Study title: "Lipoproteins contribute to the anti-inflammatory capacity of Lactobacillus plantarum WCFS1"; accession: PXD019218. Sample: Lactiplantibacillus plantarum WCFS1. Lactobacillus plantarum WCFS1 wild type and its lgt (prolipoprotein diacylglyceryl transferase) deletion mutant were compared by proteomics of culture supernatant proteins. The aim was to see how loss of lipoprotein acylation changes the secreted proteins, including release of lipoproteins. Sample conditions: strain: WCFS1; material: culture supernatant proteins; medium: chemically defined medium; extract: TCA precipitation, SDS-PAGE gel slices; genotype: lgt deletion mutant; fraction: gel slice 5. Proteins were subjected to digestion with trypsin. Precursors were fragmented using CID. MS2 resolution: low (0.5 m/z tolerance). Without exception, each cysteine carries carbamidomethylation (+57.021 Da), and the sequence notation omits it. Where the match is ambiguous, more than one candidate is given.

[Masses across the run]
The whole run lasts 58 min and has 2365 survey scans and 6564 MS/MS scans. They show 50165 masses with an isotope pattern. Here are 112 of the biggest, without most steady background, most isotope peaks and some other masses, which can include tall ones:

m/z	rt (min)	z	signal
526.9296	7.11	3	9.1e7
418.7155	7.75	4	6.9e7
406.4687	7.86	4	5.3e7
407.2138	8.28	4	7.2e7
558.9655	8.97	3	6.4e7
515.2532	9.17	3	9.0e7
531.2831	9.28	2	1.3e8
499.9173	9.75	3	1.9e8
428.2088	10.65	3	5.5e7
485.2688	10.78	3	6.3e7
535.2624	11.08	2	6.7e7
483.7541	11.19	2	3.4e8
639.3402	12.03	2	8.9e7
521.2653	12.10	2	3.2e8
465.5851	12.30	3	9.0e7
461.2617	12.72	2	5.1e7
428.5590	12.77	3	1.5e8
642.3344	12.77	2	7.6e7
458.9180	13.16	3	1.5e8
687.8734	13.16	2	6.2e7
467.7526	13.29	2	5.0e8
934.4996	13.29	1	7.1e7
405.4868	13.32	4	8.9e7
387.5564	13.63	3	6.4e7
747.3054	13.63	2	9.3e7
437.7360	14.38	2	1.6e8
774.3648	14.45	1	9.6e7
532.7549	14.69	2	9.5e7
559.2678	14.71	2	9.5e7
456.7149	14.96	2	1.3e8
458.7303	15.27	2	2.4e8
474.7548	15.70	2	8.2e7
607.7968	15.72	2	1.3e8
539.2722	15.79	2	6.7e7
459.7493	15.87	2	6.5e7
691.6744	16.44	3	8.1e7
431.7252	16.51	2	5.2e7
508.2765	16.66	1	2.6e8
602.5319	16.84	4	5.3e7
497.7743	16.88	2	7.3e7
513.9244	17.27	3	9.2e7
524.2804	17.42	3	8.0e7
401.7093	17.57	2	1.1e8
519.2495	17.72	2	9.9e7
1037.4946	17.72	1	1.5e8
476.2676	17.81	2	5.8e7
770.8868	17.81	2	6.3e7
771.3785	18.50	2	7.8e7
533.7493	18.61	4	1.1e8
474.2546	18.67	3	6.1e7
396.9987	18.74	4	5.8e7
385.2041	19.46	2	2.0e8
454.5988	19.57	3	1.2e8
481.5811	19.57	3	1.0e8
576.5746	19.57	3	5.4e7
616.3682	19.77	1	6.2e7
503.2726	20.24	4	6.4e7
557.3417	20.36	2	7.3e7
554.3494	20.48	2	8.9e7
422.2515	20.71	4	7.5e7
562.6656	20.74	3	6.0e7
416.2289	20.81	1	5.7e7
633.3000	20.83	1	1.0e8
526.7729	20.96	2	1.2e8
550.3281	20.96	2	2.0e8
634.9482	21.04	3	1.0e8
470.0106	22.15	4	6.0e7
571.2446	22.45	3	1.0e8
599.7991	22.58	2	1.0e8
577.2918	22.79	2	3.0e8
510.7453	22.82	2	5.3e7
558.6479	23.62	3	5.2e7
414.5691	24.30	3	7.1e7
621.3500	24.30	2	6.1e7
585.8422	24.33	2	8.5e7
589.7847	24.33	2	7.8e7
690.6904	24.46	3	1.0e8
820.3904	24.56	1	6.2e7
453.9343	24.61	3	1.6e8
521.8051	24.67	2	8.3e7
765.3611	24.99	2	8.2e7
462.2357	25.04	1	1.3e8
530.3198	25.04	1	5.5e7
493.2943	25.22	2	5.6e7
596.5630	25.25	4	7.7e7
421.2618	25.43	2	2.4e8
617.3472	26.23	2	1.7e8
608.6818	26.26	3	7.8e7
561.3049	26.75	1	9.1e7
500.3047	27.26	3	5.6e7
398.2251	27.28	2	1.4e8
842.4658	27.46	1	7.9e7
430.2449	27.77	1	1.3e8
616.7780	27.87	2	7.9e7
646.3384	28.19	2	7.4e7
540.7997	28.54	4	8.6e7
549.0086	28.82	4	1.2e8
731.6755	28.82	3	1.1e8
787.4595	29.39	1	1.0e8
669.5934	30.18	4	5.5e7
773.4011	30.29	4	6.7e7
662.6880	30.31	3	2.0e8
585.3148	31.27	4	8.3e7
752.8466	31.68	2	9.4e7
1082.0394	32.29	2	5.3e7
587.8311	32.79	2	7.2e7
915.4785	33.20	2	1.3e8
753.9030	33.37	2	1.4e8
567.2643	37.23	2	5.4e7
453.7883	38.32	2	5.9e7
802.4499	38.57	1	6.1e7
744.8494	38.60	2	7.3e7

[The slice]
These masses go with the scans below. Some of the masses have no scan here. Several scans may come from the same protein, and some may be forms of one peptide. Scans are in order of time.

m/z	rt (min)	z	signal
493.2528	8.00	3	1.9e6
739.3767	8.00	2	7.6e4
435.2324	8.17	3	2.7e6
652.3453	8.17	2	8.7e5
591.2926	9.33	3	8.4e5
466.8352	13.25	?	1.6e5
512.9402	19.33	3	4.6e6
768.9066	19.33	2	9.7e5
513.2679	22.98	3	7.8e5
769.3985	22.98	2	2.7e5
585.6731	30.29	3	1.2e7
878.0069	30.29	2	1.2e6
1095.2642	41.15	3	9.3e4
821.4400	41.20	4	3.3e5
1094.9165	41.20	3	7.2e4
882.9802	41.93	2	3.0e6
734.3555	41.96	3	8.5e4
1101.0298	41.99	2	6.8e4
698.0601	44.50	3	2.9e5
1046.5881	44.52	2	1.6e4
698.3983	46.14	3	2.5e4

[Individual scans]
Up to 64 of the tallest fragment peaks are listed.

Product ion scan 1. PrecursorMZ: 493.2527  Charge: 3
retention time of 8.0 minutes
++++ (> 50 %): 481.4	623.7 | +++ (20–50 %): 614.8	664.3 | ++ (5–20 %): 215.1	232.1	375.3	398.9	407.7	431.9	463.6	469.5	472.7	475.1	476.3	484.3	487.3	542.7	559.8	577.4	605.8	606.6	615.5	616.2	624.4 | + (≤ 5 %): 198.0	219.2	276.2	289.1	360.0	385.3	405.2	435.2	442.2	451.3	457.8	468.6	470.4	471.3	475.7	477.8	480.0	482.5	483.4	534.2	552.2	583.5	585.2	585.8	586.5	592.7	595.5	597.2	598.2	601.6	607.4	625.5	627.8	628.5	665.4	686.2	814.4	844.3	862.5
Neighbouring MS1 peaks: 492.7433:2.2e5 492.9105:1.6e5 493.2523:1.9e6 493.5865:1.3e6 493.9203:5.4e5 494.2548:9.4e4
Peak identities:
  276.2 y2
  375.3 y3
  577.4 y5
  664.3 y6
  862.5 y8
  431.9 y8^2
  595.5 y11^2
  623.7 y12^2
  232.1 b2
  289.1 b3
  616.2 b6
  814.4 b8
  407.7 b8^2
  451.3 b9^2
  614.8 y12-18^2
  665.4 y6 13C
ID: ACGAKQPTSTTVTR
Probability correct: 0.99
From: Iron chelatin ABC transporter, substrate binding protein (fhuD, F9USL7)

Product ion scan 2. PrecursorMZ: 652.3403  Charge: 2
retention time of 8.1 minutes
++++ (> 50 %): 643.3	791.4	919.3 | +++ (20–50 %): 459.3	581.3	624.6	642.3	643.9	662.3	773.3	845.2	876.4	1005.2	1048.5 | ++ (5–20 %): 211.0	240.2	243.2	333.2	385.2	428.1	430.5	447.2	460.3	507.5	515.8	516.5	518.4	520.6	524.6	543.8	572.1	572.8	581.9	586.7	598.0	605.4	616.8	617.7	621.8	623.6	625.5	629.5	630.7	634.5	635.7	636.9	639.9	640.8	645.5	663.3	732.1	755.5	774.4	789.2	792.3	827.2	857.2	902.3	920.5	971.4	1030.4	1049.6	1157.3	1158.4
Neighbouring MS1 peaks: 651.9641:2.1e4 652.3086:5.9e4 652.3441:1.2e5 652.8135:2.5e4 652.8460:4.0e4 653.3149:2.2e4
Peak identities:
  333.2 y3
  447.2 y4
  518.4 y5
  605.4 y6
  662.3 y7
  791.4 y8
  919.3 y9
  1048.5 y10
  581.3 y11^2
  616.8 y12^2
  385.2 b4
  642.3 b6
  971.4 b10
  773.3 y8-18
  515.8 y10-18^2
  643.3 precursor-18^2
  663.3 y7 13C
  792.3 y8 13C
  920.5 y9 13C
  1049.6 y10 13C
ID: AAIEKEGSANSVK
Probability correct: 0.90
From: Branched-chain amino acid ABC transporter,substrate binding protein (livA, F9USB7)

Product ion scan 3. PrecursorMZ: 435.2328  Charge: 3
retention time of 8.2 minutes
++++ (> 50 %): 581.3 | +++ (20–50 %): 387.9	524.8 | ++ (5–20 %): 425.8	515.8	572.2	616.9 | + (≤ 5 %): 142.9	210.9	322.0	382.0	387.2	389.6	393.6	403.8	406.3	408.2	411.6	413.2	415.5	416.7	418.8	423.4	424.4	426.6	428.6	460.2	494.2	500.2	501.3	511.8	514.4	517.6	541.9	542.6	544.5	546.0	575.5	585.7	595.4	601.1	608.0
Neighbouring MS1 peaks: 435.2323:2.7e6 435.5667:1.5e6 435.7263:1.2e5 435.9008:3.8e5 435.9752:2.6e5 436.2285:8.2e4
Peak identities:
  460.2 y9^2
  524.8 y10^2
  581.3 y11^2
  616.9 y12^2
  142.9 b2
  515.8 y10-18^2
  572.2 y11-18^2
  387.9 y11^3 or y8-17^2
ID: AAIEKEGSANSVK
Probability correct: 0.98
From: Branched-chain amino acid ABC transporter,substrate binding protein (livA, F9USB7)

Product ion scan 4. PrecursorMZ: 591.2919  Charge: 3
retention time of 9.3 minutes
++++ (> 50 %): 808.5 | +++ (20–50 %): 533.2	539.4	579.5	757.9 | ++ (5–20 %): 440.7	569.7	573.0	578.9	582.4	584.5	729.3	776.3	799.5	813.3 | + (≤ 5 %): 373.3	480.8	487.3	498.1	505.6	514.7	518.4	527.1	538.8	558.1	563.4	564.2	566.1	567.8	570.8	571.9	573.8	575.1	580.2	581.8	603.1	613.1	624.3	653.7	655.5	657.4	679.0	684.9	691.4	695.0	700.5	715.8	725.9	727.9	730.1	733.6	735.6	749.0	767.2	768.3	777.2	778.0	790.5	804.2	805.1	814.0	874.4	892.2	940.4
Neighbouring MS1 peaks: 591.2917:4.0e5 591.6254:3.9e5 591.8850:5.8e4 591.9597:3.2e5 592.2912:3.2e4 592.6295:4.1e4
Peak identities:
  373.3 y3
  624.3 y5
  440.7 y7^2
  679.0 y11^2
  757.9 y13^2
  808.5 y14^2
  539.4 y14^3
  563.4 b6
  700.5 b13^2
  799.5 y14-18^2
  533.2 y14-18^3
ID: GVTGTM[Oxidation]TIDKQHNPEK
Probability correct: 0.99
From: Branched-chain amino acid ABC transporter,substrate binding protein (livA, F9USB7)

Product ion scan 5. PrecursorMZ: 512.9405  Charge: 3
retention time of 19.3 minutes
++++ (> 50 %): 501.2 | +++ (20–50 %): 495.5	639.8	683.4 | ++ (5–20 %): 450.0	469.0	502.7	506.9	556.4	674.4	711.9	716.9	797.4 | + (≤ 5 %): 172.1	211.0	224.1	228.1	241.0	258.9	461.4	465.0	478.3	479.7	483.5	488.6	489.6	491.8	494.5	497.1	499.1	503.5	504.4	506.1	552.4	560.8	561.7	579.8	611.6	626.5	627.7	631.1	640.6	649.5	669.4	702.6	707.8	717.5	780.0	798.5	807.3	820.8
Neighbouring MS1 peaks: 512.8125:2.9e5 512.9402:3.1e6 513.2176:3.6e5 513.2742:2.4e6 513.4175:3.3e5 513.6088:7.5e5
Peak identities:
  461.4 y7^2
  497.1 y8^2
  560.8 y9^2
  611.6 y10^2
  683.4 y12^2
  711.9 y13^2
  241.0 b3-18
  506.9 precursor-18^3
ID: NGSGTQAYLKEQLK
Probability correct: 0.99
From: Iron chelatin ABC transporter, substrate binding protein (fhuD, F9USL7)

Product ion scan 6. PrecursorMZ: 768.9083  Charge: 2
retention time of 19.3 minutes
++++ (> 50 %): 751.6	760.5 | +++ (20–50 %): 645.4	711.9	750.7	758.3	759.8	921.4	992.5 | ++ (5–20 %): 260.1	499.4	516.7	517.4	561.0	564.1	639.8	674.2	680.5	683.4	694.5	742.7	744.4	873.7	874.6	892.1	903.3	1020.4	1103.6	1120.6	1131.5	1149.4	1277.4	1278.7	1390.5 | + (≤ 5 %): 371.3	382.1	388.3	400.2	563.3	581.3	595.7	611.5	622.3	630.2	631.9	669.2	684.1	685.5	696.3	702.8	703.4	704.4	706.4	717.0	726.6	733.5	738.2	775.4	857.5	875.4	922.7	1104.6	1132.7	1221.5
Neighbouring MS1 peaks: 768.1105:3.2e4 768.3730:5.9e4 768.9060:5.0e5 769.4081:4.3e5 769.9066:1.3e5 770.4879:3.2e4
Same neutral mass as scan 5, at another charge and at about the same time. Shared peaks include scan 5's y10^2, y12^2 and y13^2.
Peak identities:
  260.1 y2
  388.3 y3
  517.4 y4
  645.4 y5
  758.3 y6
  921.4 y7
  992.5 y8
  1120.6 y9
  1221.5 y10
  611.5 y10^2
  1278.7 y11
  639.8 y11^2
  683.4 y12^2
  711.9 y13^2
  892.1 b9
  1020.4 b10
  1149.4 b11
  1277.4 b12
  1390.5 b13
  903.3 y7-18
  1103.6 y9-17
  400.2 b5-17
  1131.5 b11-18
  759.8 precursor-18^2
  1104.6 y9-17 13C
ID: NGSGTQAYLKEQLK
Probability correct: 0.99
From: Iron chelatin ABC transporter, substrate binding protein (fhuD, F9USL7)

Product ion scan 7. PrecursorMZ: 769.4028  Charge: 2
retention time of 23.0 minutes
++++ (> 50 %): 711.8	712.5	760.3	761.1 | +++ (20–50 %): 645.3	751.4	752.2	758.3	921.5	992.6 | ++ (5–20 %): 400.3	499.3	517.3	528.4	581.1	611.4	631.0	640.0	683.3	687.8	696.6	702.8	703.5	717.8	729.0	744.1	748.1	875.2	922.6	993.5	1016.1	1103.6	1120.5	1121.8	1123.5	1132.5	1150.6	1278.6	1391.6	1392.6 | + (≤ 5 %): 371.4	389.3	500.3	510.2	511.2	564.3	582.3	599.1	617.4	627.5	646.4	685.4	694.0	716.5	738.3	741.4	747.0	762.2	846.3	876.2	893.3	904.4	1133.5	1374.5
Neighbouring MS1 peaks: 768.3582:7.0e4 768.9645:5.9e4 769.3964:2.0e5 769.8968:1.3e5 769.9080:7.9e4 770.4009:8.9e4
Relative to scan 6, the neutral mass is about 0.99 Da heavier. Recurring here: scan 6's y5, y6, y7, y8, y9, y10^2, y12^2 and y13^2.
Peak identities:
  517.3 y4
  645.3 y5
  758.3 y6
  921.5 y7
  992.6 y8
  1120.5 y9
  611.4 y10^2
  683.3 y12^2
  711.8 y13^2
  893.3 b9
  1150.6 b11
  1278.6 b12
  1391.6 b13
  499.3 y4-18
  741.4 y6-17
  904.4 y7-17
  1103.6 y9-17
  702.8 y13-18^2
  599.1 b7-18
  1132.5 b11-18
  1374.5 b13-17
  752.2 a8
  640.0 y11^2 or b12^2
  760.3 precursor-18^2
  646.4 y5 13C
  922.6 y7 13C
  993.5 y8 13C
  1392.6 b13 13C
ID: N[Deamidated]GSGTQAYLKEQLK
Probability correct: 0.98
From: Iron chelatin ABC transporter, substrate binding protein (fhuD, F9USL7)

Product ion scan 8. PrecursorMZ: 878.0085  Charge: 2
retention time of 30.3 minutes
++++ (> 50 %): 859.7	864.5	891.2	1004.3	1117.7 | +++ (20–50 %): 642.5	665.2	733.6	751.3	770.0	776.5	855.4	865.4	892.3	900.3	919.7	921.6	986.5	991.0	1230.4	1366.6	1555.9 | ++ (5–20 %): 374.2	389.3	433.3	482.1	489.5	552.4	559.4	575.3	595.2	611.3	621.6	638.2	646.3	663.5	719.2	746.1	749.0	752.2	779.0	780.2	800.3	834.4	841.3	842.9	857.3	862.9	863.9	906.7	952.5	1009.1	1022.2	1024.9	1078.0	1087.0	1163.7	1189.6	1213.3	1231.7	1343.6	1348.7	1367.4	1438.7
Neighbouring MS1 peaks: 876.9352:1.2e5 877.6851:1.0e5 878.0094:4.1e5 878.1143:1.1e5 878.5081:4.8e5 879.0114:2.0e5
Peak identities:
  389.3 y4
  646.3 y7
  834.4 y9
  891.2 y10
  1004.3 y11
  1117.7 y12
  1230.4 y13
  1343.6 y14
  1555.9 y16
  638.2 b6
  751.3 b7
  864.5 b8
  921.6 b9
  1366.6 b14
  1348.7 b14-18
  559.4 y6 or y12^2
  733.6 y8 or b7-18
  865.4 b8 13C
  892.3 y10 13C
ID: AKPDLILIGTSSAVANGK
Probability correct: 0.99
From: Iron chelatin ABC transporter, substrate binding protein (fhuD, F9USL7)

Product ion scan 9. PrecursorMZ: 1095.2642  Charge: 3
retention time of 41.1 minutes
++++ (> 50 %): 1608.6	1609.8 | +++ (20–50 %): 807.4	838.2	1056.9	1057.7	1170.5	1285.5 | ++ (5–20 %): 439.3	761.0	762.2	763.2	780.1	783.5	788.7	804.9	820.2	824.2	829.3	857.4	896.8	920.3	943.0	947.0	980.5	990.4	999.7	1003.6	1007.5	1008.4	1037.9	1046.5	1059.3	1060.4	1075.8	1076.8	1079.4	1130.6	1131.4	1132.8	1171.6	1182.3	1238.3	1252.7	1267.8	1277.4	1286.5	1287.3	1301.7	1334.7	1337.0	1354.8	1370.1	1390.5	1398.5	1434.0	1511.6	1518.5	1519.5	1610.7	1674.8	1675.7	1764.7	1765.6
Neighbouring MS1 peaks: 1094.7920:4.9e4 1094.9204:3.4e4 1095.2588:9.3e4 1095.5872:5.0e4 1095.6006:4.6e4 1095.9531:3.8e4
Peak identities:
  807.4 y7
  920.3 y8
  1007.5 y9
  1170.5 y10
  1285.5 y11
  1398.5 y12
  1511.6 y13
  1608.6 y14
  804.9 y14^2
  1764.7 y16
  947.0 y17^2
  1003.6 y18^2
  1252.7 y22^2
  1370.1 y24^2
  1434.0 y25^2
  1037.9 y28^3
  1277.4 b12
  1390.5 b13
  1674.8 b16
  838.2 b16^2
  943.0 b18^2
  999.7 b19^2
  1182.3 b22^2
  1238.3 b23^2
  990.4 y9-17 or b19-18^2
  1056.9 b20^2 or y29^3
  1518.5 b14 or b28^2
  1171.6 y10 13C
  1286.5 y11 13C
  1609.8 y14 13C
  1675.7 b16 13C
  1765.6 y16 13C
ID: NGSGTQAYLKEQLKGVPLIDYSLPYEAVTK via the M+1 peak
Probability correct: 0.99
From: Iron chelatin ABC transporter, substrate binding protein (fhuD, F9USL7)

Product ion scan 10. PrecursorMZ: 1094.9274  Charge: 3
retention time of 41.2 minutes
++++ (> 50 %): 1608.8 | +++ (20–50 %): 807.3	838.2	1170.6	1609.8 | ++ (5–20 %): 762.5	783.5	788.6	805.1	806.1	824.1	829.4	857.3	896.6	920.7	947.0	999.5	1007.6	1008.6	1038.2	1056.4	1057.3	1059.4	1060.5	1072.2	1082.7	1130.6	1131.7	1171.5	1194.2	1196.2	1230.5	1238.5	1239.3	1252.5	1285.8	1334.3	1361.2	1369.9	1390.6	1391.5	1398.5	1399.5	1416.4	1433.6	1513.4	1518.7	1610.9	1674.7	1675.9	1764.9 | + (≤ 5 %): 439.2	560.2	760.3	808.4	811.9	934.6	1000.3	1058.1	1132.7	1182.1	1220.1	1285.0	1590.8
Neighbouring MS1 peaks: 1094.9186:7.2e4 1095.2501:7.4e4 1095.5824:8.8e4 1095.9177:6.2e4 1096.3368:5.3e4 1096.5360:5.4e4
Peak identities:
  807.3 y7
  1007.6 y9
  1170.6 y10
  1398.5 y12
  1608.8 y14
  805.1 y14^2
  1764.9 y16
  947.0 y17^2
  1196.2 y21^2
  1334.3 y23^2
  1369.9 y24^2
  1390.6 b13
  1518.7 b14
  1674.7 b16
  838.2 b16^2
  999.5 b19^2
  1057.3 b20^2
  1182.1 b22^2
  1238.5 b23^2
  1590.8 y14-18
  808.4 y7 13C
  1008.6 y9 13C
  1171.5 y10 13C
  1391.5 b13 13C
  1399.5 y12 13C
  1609.8 y14 13C
  1675.9 b16 13C
ID: NGSGTQAYLKEQLKGVPLIDYSLPYEAVTK
Probability correct: 0.99
From: Iron chelatin ABC transporter, substrate binding protein (fhuD, F9USL7)

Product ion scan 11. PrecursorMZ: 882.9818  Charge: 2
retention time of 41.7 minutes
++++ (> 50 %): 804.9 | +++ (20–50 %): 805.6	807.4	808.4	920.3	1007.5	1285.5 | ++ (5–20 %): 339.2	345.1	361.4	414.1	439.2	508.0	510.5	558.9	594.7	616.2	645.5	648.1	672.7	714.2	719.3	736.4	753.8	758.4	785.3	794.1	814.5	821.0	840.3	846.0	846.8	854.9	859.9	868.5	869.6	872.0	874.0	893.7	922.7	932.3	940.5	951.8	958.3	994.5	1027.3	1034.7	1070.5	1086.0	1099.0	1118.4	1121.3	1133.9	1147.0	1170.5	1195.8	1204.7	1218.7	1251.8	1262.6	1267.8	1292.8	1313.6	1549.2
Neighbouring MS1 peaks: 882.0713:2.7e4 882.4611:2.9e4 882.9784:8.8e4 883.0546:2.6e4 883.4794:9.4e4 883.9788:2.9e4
Compared with scan 10, this peptide measures about 1517.81 Da lighter. The peaks in common include scan 10's y7, y9, y10 and y14^2.
Peak identities:
  807.4 y7
  920.3 y8
  1007.5 y9
  1170.5 y10
  1285.5 y11
  804.9 y14^2
  758.4 b7
  958.3 b9
  1218.7 b11
  940.5 b9-18
  339.2 a4
  874.0 precursor-18^2
ID: GVPLIDYSLPYEAVTK
Probability correct: 0.99
From: Iron chelatin ABC transporter, substrate binding protein (fhuD, F9USL7)

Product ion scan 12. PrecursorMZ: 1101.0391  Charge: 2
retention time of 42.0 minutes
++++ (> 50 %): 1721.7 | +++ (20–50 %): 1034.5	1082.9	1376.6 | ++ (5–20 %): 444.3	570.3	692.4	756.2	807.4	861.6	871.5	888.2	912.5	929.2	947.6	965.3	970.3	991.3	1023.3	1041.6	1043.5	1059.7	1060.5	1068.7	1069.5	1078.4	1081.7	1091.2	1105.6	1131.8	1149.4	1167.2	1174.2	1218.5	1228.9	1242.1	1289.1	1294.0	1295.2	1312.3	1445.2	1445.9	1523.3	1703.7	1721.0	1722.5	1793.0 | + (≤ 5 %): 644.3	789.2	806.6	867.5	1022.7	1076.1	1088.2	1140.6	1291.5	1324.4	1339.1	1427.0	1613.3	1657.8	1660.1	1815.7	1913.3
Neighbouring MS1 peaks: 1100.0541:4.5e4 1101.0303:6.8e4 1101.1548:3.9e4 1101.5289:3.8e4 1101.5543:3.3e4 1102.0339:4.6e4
Peak identities:
  570.3 y4
  756.2 y6
  871.5 y7
  1034.5 y8
  1105.6 y9
  1218.5 y10
  1376.6 y12
  1721.7 y15
  861.6 y15^2
  947.6 y17^2
  991.3 y18^2
  912.5 b9
  1703.7 y15-18
  807.4 b8-18
  965.3 b10-18
  1078.4 b11-18
  1149.4 b12-18
  1722.5 y15 13C
ID: YGSTAPTFSALAYDSVYM[Oxidation]IK
Probability correct: 0.99
From: Branched-chain amino acid ABC transporter,substrate binding protein (livA, F9USB7)

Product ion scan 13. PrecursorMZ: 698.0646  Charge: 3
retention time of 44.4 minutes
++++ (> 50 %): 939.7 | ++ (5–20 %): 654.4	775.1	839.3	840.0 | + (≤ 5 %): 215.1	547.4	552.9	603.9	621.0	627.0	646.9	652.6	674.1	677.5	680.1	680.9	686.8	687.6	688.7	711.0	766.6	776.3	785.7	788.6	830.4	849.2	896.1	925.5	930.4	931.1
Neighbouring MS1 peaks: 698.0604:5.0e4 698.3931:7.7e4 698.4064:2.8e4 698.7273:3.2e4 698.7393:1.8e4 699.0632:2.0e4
Peak identities:
  711.0 y13^2
  775.1 y14^2
  839.3 y15^2
  896.1 y16^2
  939.7 y17^2
  627.0 y17^3
ID: TISIEQLTNGVVSKVYNVK
Probability correct: 0.90
From: Branched-chain amino acid ABC transporter,substrate binding protein (livA, F9USB7)

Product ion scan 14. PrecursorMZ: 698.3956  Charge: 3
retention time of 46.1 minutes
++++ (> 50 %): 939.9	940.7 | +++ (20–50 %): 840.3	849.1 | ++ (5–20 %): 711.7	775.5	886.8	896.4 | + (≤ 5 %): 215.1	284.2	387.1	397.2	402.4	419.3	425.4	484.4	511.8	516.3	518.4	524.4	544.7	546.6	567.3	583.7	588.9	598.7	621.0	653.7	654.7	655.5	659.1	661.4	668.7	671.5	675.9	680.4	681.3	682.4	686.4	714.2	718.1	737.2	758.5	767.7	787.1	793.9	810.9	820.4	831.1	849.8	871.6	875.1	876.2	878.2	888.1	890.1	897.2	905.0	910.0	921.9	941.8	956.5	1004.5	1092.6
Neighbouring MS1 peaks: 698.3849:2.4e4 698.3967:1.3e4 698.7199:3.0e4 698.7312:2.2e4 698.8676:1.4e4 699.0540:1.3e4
Compared with scan 13, the neutral mass is about 0.99 Da heavier. The peaks in common include that scan's y14^2, y16^2 and y17^2.
Peak identities:
  518.4 y9^2
  711.7 y13^2
  775.5 y14^2
  840.3 y15^2
  896.4 y16^2
  939.9 y17^2
  215.1 b2
  831.1 y15-18^2
ID: TISIEQLTN[Deamidated]GVVSKVYNVK
Probability correct: 0.90
From: Branched-chain amino acid ABC transporter,substrate binding protein (livA, F9USB7)

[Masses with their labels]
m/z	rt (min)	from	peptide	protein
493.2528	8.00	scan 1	ACGAKQPTSTTVTR	fhuD
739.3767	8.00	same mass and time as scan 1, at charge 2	ACGAKQPTSTTVTR	fhuD
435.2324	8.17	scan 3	AAIEKEGSANSVK	livA
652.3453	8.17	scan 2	AAIEKEGSANSVK	livA
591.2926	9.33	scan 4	GVTGTM[Oxidation]TIDKQHNPEK	livA
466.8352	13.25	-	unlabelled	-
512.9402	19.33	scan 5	NGSGTQAYLKEQLK	fhuD
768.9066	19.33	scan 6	NGSGTQAYLKEQLK	fhuD
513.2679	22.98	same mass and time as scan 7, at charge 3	N[Deamidated]GSGTQAYLKEQLK	fhuD
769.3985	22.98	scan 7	N[Deamidated]GSGTQAYLKEQLK	fhuD
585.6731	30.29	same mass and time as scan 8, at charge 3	AKPDLILIGTSSAVANGK	fhuD
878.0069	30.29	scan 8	AKPDLILIGTSSAVANGK	fhuD
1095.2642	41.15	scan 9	NGSGTQAYLKEQLKGVPLIDYSLPYEAVTK via the M+1 peak	fhuD
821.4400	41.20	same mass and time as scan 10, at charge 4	NGSGTQAYLKEQLKGVPLIDYSLPYEAVTK	fhuD
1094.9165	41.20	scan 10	NGSGTQAYLKEQLKGVPLIDYSLPYEAVTK	fhuD
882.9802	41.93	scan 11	GVPLIDYSLPYEAVTK	fhuD
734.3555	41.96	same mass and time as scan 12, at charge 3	YGSTAPTFSALAYDSVYM[Oxidation]IK	livA
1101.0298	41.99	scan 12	YGSTAPTFSALAYDSVYM[Oxidation]IK	livA
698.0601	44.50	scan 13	TISIEQLTNGVVSKVYNVK	livA
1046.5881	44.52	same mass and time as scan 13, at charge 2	TISIEQLTNGVVSKVYNVK	livA
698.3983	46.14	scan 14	TISIEQLTN[Deamidated]GVVSKVYNVK	livA

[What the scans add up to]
- Scans 1, 5, 6, 7, 8, 9, 10 and 11: 5 peptides of Iron chelatin ABC transporter, substrate binding protein (fhuD, F9USL7). These scans cover residues 24-37 and 78-125 of its 309 residues.
- Scans 2, 3, 4, 12, 13 and 14: 4 peptides of Branched-chain amino acid ABC transporter,substrate binding protein (livA, F9USB7). These scans cover residues 318-350 and 363-397 of its 397 residues.